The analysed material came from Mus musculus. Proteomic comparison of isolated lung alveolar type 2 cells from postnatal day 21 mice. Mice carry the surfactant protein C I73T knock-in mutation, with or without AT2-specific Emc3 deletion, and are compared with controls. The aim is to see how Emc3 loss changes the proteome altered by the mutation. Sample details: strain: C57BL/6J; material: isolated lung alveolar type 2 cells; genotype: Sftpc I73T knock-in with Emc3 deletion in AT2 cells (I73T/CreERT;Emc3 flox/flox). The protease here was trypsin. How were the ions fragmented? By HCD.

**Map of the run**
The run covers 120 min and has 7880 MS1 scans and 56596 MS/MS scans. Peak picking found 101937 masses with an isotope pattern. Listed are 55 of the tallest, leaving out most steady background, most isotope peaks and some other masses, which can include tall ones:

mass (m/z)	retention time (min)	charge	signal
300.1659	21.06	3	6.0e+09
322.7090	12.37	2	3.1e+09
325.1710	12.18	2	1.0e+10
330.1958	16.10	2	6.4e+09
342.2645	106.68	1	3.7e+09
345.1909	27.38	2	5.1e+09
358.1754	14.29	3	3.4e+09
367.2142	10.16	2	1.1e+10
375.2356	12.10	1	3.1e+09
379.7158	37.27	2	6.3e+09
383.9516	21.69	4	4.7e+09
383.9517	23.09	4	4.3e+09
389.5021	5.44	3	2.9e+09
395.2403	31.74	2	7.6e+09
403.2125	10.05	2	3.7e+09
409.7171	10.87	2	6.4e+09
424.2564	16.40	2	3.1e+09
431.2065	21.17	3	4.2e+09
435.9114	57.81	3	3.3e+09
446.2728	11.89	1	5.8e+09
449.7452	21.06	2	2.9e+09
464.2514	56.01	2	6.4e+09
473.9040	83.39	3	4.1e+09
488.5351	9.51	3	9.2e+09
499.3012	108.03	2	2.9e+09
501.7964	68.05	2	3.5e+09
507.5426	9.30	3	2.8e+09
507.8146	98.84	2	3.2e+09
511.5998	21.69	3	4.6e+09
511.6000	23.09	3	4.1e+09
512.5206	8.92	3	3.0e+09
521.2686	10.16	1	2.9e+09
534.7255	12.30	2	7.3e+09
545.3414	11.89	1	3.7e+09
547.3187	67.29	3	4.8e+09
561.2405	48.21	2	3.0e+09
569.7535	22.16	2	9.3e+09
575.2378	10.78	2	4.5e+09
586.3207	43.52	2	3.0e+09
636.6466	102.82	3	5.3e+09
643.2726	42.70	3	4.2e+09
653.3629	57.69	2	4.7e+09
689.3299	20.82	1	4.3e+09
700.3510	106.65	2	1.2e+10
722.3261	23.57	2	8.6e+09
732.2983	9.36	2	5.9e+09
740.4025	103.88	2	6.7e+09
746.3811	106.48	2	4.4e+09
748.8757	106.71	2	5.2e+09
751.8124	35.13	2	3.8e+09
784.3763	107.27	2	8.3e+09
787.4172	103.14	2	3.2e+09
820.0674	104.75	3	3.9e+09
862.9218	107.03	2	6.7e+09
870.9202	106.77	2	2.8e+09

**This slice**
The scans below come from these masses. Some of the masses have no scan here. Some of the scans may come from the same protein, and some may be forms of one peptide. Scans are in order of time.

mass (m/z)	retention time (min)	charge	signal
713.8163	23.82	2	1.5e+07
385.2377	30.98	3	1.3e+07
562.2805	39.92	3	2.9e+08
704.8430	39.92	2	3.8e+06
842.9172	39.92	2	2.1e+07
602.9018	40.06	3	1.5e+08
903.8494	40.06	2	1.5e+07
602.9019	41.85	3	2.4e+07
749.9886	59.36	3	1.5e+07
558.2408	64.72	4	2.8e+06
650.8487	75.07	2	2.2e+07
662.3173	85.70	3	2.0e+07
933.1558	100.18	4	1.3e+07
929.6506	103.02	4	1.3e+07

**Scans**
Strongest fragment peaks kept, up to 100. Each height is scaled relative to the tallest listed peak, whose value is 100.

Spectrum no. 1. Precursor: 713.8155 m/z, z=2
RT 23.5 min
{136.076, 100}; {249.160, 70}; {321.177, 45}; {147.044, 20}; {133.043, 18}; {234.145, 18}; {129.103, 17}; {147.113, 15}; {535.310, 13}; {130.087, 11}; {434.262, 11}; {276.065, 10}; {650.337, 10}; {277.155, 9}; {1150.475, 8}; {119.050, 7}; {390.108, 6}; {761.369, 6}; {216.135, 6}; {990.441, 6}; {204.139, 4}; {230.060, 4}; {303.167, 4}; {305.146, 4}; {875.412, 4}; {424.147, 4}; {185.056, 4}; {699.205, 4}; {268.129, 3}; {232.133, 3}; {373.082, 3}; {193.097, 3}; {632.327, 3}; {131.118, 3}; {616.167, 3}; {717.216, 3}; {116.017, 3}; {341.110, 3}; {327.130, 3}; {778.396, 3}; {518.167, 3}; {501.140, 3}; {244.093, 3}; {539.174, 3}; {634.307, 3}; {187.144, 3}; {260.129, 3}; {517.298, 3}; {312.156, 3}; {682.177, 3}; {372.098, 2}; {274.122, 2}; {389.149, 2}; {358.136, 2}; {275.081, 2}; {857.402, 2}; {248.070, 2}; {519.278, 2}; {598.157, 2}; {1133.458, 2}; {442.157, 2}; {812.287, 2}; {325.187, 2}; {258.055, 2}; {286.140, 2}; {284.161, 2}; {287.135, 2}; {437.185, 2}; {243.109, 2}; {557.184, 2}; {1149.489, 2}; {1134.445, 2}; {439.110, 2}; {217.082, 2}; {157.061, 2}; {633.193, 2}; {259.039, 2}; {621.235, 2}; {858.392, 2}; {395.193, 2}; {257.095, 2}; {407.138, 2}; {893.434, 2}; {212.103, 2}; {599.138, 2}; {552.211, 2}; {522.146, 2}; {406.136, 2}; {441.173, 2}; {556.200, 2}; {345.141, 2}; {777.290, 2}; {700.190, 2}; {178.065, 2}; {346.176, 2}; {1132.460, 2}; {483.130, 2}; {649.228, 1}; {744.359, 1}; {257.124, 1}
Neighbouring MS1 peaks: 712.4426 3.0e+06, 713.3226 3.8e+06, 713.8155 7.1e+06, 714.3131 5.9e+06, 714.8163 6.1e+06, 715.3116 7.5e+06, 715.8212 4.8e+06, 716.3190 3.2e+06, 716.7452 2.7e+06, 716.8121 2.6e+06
Fragment annotation: y1 +K (147.113); y2 +S (234.145); y3 +S (321.177); y4 +I (434.262); y5 +T (535.310); y6 +D (650.337); y7 +Q (778.396); y8 +N[Ammonia-loss] (875.412); y9 +D (990.441); y10 +C[Carbamidomethyl] (1150.475); b2 +YI (277.155); b3 +C[Carbamidomethyl] (437.185); b4 +D (552.211); b5 +N[Ammonia-loss] (649.228); b6 +Q (777.290); y1-H2O (129.103); y1-NH3 (130.087); y2-H2O (216.135); y3-H2O (303.167); y5-H2O (517.298); y6-H2O (632.327); y7-NH3 (761.369); y8-H2O (857.402); y8-NH3 (858.392); y10-H2O (1132.460); a2 (249.160); a5 (621.235); internal DT (217.082); internal QD (244.093); internal C[Carbamidomethyl]D-CO (248.070); internal IC[Carbamidomethyl] (274.122); internal C[Carbamidomethyl]D (276.065); internal QDT-H2O (327.130); internal DN[Ammonia-loss]Q (341.110); internal QDT (345.141); internal C[Carbamidomethyl]DN[Ammonia-loss] (373.082); internal IC[Carbamidomethyl]D (389.149); internal N[Ammonia-loss]QDT (442.157); internal C[Carbamidomethyl]DN[Ammonia-loss]Q (501.140); imm C(cam) (133.043); imm Y (136.076)
Suggested sequence: YIC[Carbamidomethyl]DN[Ammonia-loss]QDTISSK
Confidence: 70%
Also possible: YIC[Carbamidomethyl]DNQ[Ammonia-loss]DTISSK (prob. 5%); something else (prob. 25%)
Protein: Albumin (ALB, P02769, Bos taurus), a common contaminant, if the peptide is right

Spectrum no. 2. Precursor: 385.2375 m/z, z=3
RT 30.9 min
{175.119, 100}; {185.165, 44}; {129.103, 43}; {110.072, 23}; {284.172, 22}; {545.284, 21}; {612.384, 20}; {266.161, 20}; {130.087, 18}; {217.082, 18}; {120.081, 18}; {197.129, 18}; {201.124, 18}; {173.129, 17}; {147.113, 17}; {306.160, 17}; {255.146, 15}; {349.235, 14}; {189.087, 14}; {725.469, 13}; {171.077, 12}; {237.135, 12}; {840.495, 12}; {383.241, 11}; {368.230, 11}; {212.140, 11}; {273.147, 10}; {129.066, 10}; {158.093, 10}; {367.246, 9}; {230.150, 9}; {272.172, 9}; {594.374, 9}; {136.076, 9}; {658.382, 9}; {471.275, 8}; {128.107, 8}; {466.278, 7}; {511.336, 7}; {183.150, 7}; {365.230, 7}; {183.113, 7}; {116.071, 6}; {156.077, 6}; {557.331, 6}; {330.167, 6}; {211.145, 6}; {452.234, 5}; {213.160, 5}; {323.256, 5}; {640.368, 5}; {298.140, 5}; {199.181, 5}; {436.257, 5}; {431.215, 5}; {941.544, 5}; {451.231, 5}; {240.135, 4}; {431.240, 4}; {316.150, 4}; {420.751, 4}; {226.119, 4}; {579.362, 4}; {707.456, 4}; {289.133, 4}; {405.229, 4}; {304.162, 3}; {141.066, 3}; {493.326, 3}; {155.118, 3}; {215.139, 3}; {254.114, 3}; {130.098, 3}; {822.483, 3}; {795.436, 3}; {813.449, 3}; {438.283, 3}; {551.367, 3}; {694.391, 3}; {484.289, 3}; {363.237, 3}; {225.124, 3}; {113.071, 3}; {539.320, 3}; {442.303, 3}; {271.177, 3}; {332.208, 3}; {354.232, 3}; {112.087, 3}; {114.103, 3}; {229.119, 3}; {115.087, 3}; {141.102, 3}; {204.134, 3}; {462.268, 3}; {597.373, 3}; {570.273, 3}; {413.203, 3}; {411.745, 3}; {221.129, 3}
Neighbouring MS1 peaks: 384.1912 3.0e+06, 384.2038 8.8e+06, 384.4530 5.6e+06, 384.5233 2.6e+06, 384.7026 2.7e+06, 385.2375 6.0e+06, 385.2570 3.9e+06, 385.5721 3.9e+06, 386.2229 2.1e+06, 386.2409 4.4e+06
Fragment annotation: y1 +K (147.113); y2 +H (284.172); y3 +V (383.241); y4 +K (511.336); y5 +T (612.384); y6 +L (725.469); y6 2+ (363.237); y7 +D (840.495); y7 2+ (420.751); y8 +T (941.544); y8 2+ (471.275); b2 +LV (213.160); y1-H2O (129.103); y1-NH3 (130.087); y2-H2O (266.161); y3-H2O (365.230); y4-H2O (493.326); y5-H2O (594.374); y6-H2O (707.456); y6-H2O 2+ (354.232); y7-H2O (822.483); y7-H2O 2+ (411.745); y8-H2O 2+ (462.268); a2 (185.165); internal VTD-H2O (298.140); internal VTD (316.150); internal TDL (330.167); internal TDLT (431.215); internal LTKV (442.303); internal TKVH (466.278); imm H (110.072)
Suggested sequence: LVTDLTKVHK
Confidence: 99%
Protein: Albumin (ALB, P02769, Bos taurus), a common contaminant

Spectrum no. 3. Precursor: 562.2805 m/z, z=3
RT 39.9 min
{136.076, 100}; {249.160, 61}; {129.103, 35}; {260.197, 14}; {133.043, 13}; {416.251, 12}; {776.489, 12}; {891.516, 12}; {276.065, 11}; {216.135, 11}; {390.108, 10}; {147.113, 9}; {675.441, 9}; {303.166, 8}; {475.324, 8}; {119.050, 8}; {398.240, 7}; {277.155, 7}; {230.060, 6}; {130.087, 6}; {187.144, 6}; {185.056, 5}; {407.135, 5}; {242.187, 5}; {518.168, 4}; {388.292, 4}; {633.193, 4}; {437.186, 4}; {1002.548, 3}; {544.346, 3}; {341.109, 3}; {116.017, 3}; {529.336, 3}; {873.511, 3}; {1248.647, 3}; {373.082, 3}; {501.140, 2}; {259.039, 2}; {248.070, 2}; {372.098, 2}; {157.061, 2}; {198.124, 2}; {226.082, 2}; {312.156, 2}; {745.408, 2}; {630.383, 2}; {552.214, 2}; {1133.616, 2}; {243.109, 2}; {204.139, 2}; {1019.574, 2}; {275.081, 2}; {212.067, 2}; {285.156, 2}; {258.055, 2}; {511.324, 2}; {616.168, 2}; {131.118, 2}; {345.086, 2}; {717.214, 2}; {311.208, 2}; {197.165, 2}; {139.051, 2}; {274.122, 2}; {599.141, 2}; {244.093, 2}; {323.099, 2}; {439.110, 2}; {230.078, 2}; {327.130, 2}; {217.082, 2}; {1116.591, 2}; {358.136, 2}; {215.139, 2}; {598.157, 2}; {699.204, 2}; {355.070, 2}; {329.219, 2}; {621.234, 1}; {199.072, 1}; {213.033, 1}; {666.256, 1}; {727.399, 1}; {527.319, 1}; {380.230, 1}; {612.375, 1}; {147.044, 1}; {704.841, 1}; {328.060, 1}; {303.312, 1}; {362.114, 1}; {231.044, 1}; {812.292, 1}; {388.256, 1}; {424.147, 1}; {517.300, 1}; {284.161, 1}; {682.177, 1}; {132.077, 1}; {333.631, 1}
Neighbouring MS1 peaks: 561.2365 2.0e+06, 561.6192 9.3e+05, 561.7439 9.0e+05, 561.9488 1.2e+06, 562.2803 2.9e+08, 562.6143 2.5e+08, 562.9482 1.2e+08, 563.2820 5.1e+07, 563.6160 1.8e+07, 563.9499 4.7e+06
Fragment annotation: y1 +K (147.113); y2 +L (260.197); y3 +K (388.292); y4 +S (475.324); y6 +IS (675.441); y7 +T (776.489); y8 +D (891.516); y9 +Q (1019.574); y10 +N (1133.616); y11 +D (1248.647); y12 2+ +C[Carbamidomethyl] (704.841); b2 +YI (277.155); b3 +C[Carbamidomethyl] (437.186); b4 +D (552.214); b5 +N (666.256); y1-H2O (129.103); y1-NH3 (130.087); y2-H2O (242.187); y5-H2O (544.346); y6-H2O 2+ (329.219); y8-H2O (873.511); y9-NH3 (1002.548); y10-NH3 (1116.591); a2 (249.160); internal TI-CO (187.144); internal SK-H2O (198.124); internal DT-H2O (199.072); internal TI (215.139); internal SK (216.135); internal DT (217.082); internal DN (230.078); internal NQ (243.109); internal QD (244.093); internal C[Carbamidomethyl]D-CO (248.070); internal IC[Carbamidomethyl] (274.122); internal C[Carbamidomethyl]D (276.065); internal SSK-H2O (285.156); internal SSK (303.166); internal DNQ (358.136); internal C[Carbamidomethyl]DN (390.108); internal ISSK (416.251); internal C[Carbamidomethyl]DNQ (518.168); imm C(cam) (133.043); imm Y (136.076)
Suggested sequence: YIC[Carbamidomethyl]DNQDTISSKLK
Confidence: 99%
Protein: Albumin (ALB, P02769, Bos taurus), a common contaminant

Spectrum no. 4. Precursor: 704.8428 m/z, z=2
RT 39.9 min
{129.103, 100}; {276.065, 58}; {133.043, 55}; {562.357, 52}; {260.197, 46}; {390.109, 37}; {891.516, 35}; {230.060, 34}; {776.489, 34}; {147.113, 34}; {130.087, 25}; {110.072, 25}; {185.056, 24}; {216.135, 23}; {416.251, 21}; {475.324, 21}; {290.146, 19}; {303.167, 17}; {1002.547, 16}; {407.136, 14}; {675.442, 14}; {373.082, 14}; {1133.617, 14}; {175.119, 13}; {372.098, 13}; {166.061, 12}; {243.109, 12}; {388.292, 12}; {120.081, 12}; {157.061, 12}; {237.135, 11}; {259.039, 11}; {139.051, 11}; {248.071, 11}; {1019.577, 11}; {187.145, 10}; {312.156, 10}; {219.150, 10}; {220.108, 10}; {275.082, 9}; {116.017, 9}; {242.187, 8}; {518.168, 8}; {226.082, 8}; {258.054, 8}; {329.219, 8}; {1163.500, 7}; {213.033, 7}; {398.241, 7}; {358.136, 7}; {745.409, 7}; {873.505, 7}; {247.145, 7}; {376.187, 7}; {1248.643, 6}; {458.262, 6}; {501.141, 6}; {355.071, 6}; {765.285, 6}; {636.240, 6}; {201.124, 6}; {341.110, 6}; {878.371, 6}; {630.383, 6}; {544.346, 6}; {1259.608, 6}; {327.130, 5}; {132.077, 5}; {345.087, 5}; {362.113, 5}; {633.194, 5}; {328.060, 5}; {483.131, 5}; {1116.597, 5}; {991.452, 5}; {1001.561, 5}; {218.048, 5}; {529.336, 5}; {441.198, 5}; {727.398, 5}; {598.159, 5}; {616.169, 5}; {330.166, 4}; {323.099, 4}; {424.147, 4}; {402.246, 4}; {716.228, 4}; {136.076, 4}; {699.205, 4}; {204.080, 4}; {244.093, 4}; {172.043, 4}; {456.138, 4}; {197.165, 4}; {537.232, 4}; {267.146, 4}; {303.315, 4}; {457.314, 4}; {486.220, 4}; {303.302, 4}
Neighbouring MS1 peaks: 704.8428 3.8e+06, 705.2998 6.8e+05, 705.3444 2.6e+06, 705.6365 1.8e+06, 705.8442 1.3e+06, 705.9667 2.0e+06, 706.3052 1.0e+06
Relative to scan 3, the neutral mass is about 276.15 Da lighter. The two peak together, so the shorter may have broken off the longer in the ion source. Recurring here: scan 3's y3, y4, y6, y7, y8, y9, y10 and y11. Moved by the same mass: scan 3's b4 to 276.065 (b2 here), b5 to 390.109 (b3 here).
Fragment annotation: y1 +K (147.113); y2 +L (260.197); y3 +K (388.292); y4 +S (475.324); y5 +S (562.357); y6 +I (675.442); y7 +T (776.489); y8 +D (891.516); y9 +Q (1019.577); y10 +N (1133.617); y11 +D (1248.643); b2 +C[Carbamidomethyl]D (276.065); b3 +N (390.109); b4 +Q (518.168); b5 +D (633.194); y1-H2O (129.103); y1-NH3 (130.087); y2-H2O (242.187); y4-H2O (457.314); y5-H2O (544.346); y6-H2O 2+ (329.219); y8-H2O (873.505); y9-H2O (1001.561); y9-NH3 (1002.547); y10-NH3 (1116.597); b2-H2O (258.054); b3-H2O (372.098); b3-NH3 (373.082); b4-NH3 (501.141); b5-NH3 (616.169); b6-H2O (716.228); a1 (133.043); a2 (248.071); a3 (362.113); internal IS (201.124); internal SK (216.135); internal NQ (243.109); internal QD (244.093); internal SSK (303.167); internal DTI-H2O (312.156); internal DTI (330.166); internal DNQ (358.136); internal ISSK (416.251)
Suggested sequence: C[Carbamidomethyl]DNQDTISSKLK
Confidence: 99%
Protein: Albumin (ALB, P02769, Bos taurus), a common contaminant

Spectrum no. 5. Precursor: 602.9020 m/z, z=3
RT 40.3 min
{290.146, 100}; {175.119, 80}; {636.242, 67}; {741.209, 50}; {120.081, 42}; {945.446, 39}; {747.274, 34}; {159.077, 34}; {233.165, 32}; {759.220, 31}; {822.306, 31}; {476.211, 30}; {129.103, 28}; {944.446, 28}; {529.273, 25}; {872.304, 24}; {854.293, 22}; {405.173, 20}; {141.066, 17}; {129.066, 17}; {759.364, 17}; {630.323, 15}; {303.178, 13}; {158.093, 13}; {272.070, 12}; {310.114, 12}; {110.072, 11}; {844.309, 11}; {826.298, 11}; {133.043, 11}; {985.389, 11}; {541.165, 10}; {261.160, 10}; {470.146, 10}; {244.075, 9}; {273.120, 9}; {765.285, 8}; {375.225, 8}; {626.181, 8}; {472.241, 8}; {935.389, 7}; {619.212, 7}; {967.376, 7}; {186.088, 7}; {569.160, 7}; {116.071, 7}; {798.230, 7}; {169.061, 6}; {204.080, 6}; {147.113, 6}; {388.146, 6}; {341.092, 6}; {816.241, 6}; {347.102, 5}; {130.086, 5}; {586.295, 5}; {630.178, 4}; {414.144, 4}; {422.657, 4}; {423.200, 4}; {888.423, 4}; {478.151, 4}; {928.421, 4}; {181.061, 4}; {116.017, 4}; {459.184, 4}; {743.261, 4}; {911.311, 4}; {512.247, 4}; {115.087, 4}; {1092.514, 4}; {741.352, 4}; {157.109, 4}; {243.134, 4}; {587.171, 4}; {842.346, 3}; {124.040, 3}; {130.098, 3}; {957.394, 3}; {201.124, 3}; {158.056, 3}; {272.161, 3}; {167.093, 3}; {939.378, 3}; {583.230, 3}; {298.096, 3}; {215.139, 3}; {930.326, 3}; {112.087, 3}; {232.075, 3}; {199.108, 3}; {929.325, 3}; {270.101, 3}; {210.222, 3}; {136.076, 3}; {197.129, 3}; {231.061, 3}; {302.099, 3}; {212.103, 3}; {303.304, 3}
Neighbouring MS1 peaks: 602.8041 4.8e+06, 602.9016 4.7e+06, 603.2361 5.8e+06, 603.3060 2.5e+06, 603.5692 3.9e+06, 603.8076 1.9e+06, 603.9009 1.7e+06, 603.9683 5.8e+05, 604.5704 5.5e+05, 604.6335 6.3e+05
Fragment annotation: y1 +R (175.119); y2 +D (290.146); y3 +D (405.173); y4 +A (476.211); y5 +C[Carbamidomethyl] (636.242); y6 +E[Carbamidomethyl] (822.306); y7 +L (935.389); b4 (587.171); b6 +GD (759.220); b7 +L (872.304); b8 +L (985.389); y1-H2O (157.109); y1-NH3 (158.093); y2-NH3 (273.120); y3-NH3 (388.146); y4-NH3 (459.184); y5-NH3 (619.212); y5-NH3 2+ (310.114); b2-H2O (272.070); b4-H2O (569.160); b5-H2O (626.181); b6-H2O (741.209); b7-H2O (854.293); b8-H2O (967.376); a7 (844.309); a8 (957.394); internal C[Carbamidomethyl]A-CO (204.080); internal DD (231.061); internal C[Carbamidomethyl]A (232.075); internal C[Carbamidomethyl]H-CO (270.101); internal C[Carbamidomethyl]H (298.096); internal ADD (302.099); internal E[Carbamidomethyl]C[Carbamidomethyl] (347.102); internal HGDL (423.200); internal C[Carbamidomethyl]HGD (470.146); imm H (110.072); imm R-NH3 (112.087); imm C(cam) (133.043)
Suggested sequence: EC[Carbamidomethyl]C[Carbamidomethyl]HGDLLE[Carbamidomethyl]C[Carbamidomethyl]ADDR
Confidence: 90%
Protein: Albumin (ALB, P02769, Bos taurus), a common contaminant

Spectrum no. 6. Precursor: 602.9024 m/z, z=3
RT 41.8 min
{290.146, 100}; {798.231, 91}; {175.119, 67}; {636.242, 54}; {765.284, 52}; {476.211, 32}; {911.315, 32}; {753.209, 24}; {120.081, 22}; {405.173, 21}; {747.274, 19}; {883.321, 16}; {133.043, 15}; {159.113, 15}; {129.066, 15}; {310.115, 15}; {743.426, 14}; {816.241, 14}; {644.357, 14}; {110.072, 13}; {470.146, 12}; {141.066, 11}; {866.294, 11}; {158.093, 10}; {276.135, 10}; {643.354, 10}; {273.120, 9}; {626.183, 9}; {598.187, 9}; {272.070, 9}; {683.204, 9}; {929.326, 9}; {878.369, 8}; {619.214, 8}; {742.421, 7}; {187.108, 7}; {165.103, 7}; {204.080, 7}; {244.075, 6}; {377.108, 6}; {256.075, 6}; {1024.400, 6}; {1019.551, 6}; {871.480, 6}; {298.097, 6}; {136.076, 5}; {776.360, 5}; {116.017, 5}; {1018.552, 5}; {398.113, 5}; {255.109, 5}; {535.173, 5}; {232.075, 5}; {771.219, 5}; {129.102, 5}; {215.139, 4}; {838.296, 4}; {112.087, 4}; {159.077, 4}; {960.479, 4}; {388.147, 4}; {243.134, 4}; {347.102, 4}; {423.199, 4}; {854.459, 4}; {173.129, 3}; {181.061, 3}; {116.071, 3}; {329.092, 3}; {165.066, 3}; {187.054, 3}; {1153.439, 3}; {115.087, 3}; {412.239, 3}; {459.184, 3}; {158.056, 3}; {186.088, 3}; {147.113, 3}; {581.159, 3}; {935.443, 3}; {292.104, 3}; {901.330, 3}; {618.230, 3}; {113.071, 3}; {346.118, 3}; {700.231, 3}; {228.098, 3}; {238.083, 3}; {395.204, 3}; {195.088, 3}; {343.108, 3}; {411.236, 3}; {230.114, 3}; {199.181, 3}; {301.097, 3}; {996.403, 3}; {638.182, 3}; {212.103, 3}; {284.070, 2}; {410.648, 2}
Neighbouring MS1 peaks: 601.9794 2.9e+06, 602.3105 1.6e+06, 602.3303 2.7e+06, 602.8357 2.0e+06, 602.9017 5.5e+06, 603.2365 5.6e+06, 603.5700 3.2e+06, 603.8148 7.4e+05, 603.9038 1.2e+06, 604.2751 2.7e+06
Same precursor as scan 5. A modification may sit on another residue here, which would move the fragments between the two sites. The peaks in common include scan 5's y1, y2, y3, y4 and y5.
Fragment annotation: y1 +R (175.119); y2 +D (290.146); y3 +D (405.173); y4 +A (476.211); y5 +C[Carbamidomethyl] (636.242); y6 +E (765.284); y7 +L (878.369); b2 +[Carbamidomethyl]-EC[Carbamidomethyl] (347.102); b6 (816.241); b7 +L (929.326); y1-NH3 (158.093); y2-NH3 (273.120); y3-NH3 (388.147); y4-NH3 (459.184); y5-H2O (618.230); y5-NH3 (619.214); y5-NH3 2+ (310.115); y6-H2O (747.274); b2-H2O (329.092); b4-H2O (626.183); b5-H2O (683.204); b6-H2O (798.231); b7-H2O (911.315); b8-H2O (1024.400); b9-H2O (1153.439); a1 (159.077); a7 (901.330); internal HG (195.088); internal C[Carbamidomethyl]A-CO (204.080); internal LE-CO (215.139); internal C[Carbamidomethyl]A (232.075); internal LE (243.134); internal C[Carbamidomethyl]H (298.097); internal HGDL (423.199); internal C[Carbamidomethyl]HGD (470.146); imm H (110.072); imm R-NH3 (112.087); imm C(cam) (133.043)
Suggested sequence: [Carbamidomethyl]-EC[Carbamidomethyl]C[Carbamidomethyl]HGDLLEC[Carbamidomethyl]ADDR
Confidence: 80%
Also possible: EC[Carbamidomethyl]C[Carbamidomethyl]H[Carbamidomethyl]GDLLEC[Carbamidomethyl]ADDR (prob. 5%); E[Carbamidomethyl]C[Carbamidomethyl]C[Carbamidomethyl]HGDLLEC[Carbamidomethyl]ADDR (prob. 5%)
Protein: Albumin (ALB, P02769, Bos taurus), a common contaminant

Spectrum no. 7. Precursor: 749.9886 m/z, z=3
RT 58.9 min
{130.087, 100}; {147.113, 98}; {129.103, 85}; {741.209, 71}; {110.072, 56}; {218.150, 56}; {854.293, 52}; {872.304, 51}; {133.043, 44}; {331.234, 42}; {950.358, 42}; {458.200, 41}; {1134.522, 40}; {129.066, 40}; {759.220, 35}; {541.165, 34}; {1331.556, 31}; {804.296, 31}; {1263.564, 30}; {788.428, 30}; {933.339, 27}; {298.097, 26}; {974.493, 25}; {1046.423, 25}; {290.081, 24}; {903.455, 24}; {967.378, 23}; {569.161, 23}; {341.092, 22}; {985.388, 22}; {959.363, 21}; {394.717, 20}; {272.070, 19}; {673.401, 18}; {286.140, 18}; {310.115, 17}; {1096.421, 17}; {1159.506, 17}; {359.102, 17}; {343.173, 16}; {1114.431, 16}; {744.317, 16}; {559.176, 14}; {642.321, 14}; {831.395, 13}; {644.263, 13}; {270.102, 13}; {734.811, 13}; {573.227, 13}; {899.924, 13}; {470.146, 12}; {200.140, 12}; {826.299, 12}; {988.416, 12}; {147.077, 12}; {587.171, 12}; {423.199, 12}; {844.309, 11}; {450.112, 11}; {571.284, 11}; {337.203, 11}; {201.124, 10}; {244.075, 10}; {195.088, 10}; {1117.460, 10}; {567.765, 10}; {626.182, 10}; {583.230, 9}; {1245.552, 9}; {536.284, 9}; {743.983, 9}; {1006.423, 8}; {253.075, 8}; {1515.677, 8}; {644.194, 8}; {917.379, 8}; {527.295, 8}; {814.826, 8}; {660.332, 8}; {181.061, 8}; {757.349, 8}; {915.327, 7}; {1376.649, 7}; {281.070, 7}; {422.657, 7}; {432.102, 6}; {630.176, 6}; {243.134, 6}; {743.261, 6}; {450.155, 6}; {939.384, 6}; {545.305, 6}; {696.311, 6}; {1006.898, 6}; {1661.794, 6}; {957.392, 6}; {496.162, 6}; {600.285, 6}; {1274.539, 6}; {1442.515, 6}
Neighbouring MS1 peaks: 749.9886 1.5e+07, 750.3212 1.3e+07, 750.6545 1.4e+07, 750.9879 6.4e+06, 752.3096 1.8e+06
Compared with scan 5, the neutral mass is about 441.26 Da heavier. Shared peaks include scan 5's b4, b6, b7 and b8. Shifted by that mass: that scan's y6 to 1263.564 (y11 here), y7 to 1376.649 (y12 here).
Fragment annotation: y1 +K (147.113); y2 +A (218.150); y3 +L (331.234); y6 +RAD (673.401); y6 2+ (337.203); y7 +D (788.428); y7 2+ (394.717); y8 +D (903.455); y9 +A (974.493); y10 +C[Carbamidomethyl] (1134.522); y10 2+ (567.765); y11 +E (1263.564); y12 +L (1376.649); y15 +GDL (1661.794); y15 2+ (831.395); y16 2+ +H (899.924); y16 3+ (600.285); b2 +EC[Carbamidomethyl] (290.081); b3 +C[Carbamidomethyl] (450.112); b4 +H (587.171); b5 +G (644.194); b6 +D (759.220); b7 +L (872.304); b8 +L (985.388); b9 +E (1114.431); b16 2+ (959.363); y1-H2O (129.103); y1-NH3 (130.087); y2-H2O (200.140); y2-NH3 (201.124); y11-H2O (1245.552); b2-H2O (272.070); b3-H2O (432.102); b4-H2O (569.161); b5-H2O (626.182); b6-H2O (741.209); b7-H2O (854.293); b8-H2O (967.378); b9-H2O (1096.421); b12-H2O (1442.515); b16-H2O 2+ (950.358); b17-H2O 2+ (1006.898); a4 (559.176); a7 (844.309); a8 (957.392); p-H2O 3+ (743.983); p-NH3 3+ (744.317); internal HG (195.088); internal LE (243.134); internal C[Carbamidomethyl]H-CO (270.102); internal GDL (286.140); internal C[Carbamidomethyl]H (298.097); internal HGD (310.115); internal DRA (343.173); internal HGDL (423.199); internal ADDR (458.200); internal C[Carbamidomethyl]HGD (470.146); imm H (110.072); imm C(cam) (133.043)
Suggested sequence: EC[Carbamidomethyl]C[Carbamidomethyl]HGDLLEC[Carbamidomethyl]ADDRADLAK
Confidence: 99%
Protein: Albumin (ALB, P02769, Bos taurus), a common contaminant

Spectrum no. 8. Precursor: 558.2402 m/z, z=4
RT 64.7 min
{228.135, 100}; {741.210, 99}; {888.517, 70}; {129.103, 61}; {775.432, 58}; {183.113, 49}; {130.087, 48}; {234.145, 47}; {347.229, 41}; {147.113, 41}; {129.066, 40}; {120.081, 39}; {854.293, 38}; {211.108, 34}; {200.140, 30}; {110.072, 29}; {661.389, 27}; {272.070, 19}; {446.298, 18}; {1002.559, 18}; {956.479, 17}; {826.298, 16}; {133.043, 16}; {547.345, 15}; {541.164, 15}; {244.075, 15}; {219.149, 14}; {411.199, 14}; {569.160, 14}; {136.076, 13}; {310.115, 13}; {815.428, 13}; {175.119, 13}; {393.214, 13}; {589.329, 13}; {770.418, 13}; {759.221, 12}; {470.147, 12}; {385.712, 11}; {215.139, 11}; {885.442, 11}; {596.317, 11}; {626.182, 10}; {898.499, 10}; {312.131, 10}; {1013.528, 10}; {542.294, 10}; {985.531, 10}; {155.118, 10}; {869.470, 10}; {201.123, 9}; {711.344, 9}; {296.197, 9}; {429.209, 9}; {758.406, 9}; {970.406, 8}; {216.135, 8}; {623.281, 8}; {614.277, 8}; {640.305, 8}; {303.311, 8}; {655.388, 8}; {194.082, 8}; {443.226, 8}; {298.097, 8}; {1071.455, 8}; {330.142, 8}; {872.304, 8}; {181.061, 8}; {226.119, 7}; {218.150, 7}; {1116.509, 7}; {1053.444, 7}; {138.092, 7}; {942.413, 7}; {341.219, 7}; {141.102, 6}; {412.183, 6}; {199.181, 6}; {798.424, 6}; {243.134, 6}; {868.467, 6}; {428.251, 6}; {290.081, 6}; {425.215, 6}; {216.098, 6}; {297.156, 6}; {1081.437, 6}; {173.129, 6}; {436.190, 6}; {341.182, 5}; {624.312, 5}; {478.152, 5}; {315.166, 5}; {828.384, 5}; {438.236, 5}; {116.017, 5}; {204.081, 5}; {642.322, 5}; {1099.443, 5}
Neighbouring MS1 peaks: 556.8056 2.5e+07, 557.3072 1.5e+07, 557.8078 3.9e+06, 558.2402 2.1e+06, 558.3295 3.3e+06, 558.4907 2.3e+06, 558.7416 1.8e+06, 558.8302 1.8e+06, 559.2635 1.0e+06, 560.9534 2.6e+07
Relative to scan 7, this peptide measures about 18.01 Da lighter. The peaks in common include scan 7's b2, b6, b7, y1 and y2. Shifted by that mass, divided by the ion's charge: that scan's y6 to 655.388, y7 to 770.418, y7 2+ to 385.712, y8 to 885.442, y9 to 956.479.
Fragment annotation: y1 +K (147.113); y2 +A (218.150); y4 +D[Dehydrated]L (428.251); y6 +RA (655.388); y7 +D (770.418); y7 2+ (385.712); y8 +D (885.442); y8 2+ (443.226); y9 +A (956.479); y10 +C[Carbamidomethyl] (1116.509); y11 2+ +E (623.281); b2 +EC[Carbamidomethyl] (290.081); b6 (759.221); b7 +L (872.304); y1-H2O (129.103); y1-NH3 (130.087); y2-H2O (200.140); y2-NH3 (201.123); y11-H2O 2+ (614.277); b2-H2O (272.070); b4-H2O (569.160); b5-H2O (626.182); b6-H2O (741.210); b7-H2O (854.293); internal HGD (310.115); internal C[Carbamidomethyl]HGD (470.147); imm H (110.072); imm C(cam) (133.043)
Suggested sequence: EC[Carbamidomethyl]C[Carbamidomethyl]HGDLLEC[Carbamidomethyl]ADDRAD[Dehydrated]LAK
Confidence: 75%
Also possible: EC[Carbamidomethyl]C[Carbamidomethyl]HGDLLEC[Carbamidomethyl]ADD[Dehydrated]RADLAK (prob. 10%); something else (prob. 15%)
Protein: Albumin (ALB, P02769, Bos taurus), a common contaminant

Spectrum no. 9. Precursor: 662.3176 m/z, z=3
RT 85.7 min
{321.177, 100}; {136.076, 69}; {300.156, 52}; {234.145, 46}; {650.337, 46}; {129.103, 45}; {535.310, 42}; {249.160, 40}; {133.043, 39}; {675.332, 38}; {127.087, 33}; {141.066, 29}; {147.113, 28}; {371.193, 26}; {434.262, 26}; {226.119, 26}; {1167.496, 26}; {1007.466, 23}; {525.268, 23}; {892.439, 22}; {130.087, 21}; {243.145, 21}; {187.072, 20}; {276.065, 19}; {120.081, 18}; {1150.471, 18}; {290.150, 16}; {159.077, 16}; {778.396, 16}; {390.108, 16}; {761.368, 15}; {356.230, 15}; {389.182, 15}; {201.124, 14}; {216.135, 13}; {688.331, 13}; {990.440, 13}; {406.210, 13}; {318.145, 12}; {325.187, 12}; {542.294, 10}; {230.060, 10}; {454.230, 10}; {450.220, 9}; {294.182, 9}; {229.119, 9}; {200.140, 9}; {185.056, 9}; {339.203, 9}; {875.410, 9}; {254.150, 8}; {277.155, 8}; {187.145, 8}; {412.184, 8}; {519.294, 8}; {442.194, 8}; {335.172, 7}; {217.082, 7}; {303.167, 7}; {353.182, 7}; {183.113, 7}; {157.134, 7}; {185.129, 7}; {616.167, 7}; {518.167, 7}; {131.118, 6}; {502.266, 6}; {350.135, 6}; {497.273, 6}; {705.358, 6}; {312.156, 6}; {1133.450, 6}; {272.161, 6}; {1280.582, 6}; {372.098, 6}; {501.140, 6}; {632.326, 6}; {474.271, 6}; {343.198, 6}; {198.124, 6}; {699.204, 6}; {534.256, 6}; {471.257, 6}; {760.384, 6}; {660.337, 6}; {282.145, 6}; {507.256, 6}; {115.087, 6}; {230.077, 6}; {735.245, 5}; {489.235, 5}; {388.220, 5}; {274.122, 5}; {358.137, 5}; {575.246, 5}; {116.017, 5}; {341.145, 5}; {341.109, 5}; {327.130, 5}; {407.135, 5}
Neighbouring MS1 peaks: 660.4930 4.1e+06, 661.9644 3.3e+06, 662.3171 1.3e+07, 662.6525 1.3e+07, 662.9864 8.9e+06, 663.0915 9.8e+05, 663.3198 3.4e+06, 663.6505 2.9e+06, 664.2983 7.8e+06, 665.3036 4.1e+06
Fragment annotation: nothing assigned
Suggested sequence: unidentified

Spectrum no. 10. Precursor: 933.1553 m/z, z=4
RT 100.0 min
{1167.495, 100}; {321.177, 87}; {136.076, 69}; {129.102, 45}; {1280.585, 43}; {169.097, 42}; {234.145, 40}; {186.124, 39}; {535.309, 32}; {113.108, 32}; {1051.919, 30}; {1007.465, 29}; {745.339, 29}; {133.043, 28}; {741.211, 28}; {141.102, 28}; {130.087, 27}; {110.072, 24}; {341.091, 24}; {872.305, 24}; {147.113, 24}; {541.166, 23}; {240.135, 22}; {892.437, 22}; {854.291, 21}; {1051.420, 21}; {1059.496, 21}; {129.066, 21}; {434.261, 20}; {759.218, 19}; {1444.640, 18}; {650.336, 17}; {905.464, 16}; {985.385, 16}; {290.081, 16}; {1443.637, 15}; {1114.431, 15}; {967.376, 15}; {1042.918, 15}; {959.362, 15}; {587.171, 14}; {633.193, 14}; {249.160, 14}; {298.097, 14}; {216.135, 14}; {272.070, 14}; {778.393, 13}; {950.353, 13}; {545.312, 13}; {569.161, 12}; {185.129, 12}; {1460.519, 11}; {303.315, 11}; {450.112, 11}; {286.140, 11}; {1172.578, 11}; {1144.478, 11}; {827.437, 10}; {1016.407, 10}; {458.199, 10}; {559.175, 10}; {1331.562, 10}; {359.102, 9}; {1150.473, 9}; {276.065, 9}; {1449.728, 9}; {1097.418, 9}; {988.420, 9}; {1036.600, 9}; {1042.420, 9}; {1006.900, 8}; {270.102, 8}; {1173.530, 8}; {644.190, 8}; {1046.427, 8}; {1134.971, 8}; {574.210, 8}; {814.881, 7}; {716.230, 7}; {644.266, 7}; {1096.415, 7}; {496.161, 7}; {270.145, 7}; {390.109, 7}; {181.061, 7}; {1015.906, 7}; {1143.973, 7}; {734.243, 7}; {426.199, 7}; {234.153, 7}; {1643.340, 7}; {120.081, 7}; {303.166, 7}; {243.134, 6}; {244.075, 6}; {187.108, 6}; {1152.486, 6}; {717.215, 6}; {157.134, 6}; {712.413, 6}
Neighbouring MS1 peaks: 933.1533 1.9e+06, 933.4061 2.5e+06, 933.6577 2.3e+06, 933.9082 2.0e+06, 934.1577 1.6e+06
Fragment annotation: nothing assigned
Suggested sequence: unassigned

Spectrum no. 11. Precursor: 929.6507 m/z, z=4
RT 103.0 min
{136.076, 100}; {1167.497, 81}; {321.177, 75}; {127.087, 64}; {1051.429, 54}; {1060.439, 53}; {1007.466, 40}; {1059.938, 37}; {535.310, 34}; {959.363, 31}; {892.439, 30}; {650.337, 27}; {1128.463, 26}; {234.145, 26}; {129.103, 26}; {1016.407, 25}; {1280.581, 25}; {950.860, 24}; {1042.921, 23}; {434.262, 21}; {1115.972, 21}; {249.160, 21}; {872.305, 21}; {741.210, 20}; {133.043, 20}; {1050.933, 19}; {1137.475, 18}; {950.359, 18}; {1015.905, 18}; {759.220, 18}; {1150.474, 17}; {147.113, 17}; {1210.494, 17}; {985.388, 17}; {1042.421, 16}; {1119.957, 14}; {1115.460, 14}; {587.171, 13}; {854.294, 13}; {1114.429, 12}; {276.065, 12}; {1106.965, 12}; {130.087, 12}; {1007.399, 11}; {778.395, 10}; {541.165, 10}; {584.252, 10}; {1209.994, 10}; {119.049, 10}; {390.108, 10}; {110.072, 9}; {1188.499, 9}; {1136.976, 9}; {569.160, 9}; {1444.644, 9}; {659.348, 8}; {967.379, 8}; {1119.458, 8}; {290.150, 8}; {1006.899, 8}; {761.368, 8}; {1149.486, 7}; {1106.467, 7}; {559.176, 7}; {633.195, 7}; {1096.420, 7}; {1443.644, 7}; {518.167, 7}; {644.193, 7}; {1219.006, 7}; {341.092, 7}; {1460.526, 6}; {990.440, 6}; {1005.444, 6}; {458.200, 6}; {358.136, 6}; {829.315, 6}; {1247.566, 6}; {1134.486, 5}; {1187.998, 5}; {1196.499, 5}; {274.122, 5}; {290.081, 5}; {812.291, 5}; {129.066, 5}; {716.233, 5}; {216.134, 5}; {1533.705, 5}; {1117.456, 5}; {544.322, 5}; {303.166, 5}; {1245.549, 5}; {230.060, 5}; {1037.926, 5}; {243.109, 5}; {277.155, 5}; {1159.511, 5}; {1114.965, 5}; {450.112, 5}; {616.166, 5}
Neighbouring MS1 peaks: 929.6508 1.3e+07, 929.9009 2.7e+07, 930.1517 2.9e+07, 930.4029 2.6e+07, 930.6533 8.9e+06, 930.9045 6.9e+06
Fragment annotation: nothing assigned
Suggested sequence: no peptide assigned

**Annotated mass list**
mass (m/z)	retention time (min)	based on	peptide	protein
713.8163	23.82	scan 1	YIC[Carbamidomethyl]DN[Ammonia-loss]QDTISSK (uncertain)	ALB of Bos taurus, a contaminant, if the peptide is right
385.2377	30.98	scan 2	LVTDLTKVHK	ALB of Bos taurus, a contaminant
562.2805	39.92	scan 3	YIC[Carbamidomethyl]DNQDTISSKLK	ALB of Bos taurus, a contaminant
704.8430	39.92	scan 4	C[Carbamidomethyl]DNQDTISSKLK	ALB of Bos taurus, a contaminant
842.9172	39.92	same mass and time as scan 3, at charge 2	YIC[Carbamidomethyl]DNQDTISSKLK	ALB of Bos taurus, a contaminant
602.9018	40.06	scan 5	EC[Carbamidomethyl]C[Carbamidomethyl]HGDLLE[Carbamidomethyl]C[Carbamidomethyl]ADDR	ALB of Bos taurus, a contaminant
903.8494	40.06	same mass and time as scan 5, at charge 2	EC[Carbamidomethyl]C[Carbamidomethyl]HGDLLE[Carbamidomethyl]C[Carbamidomethyl]ADDR	ALB of Bos taurus, a contaminant
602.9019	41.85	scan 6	[Carbamidomethyl]-EC[Carbamidomethyl]C[Carbamidomethyl]HGDLLEC[Carbamidomethyl]ADDR (site uncertain)	ALB of Bos taurus, a contaminant
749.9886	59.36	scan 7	EC[Carbamidomethyl]C[Carbamidomethyl]HGDLLEC[Carbamidomethyl]ADDRADLAK	ALB of Bos taurus, a contaminant
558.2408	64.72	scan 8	EC[Carbamidomethyl]C[Carbamidomethyl]HGDLLEC[Carbamidomethyl]ADDRAD[Dehydrated]LAK (site uncertain)	ALB of Bos taurus, a contaminant
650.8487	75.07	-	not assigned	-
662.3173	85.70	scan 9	not assigned	-
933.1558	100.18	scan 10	not assigned	-
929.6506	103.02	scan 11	not assigned	-

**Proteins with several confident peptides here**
- Scans 2, 3, 4, 5, 6, 7 and 8: 5 peptides of Albumin (ALB, P02769, Bos taurus), a common contaminant. These scans cover residues 257-299 of its 607 residues. Scan 1 may belong here too.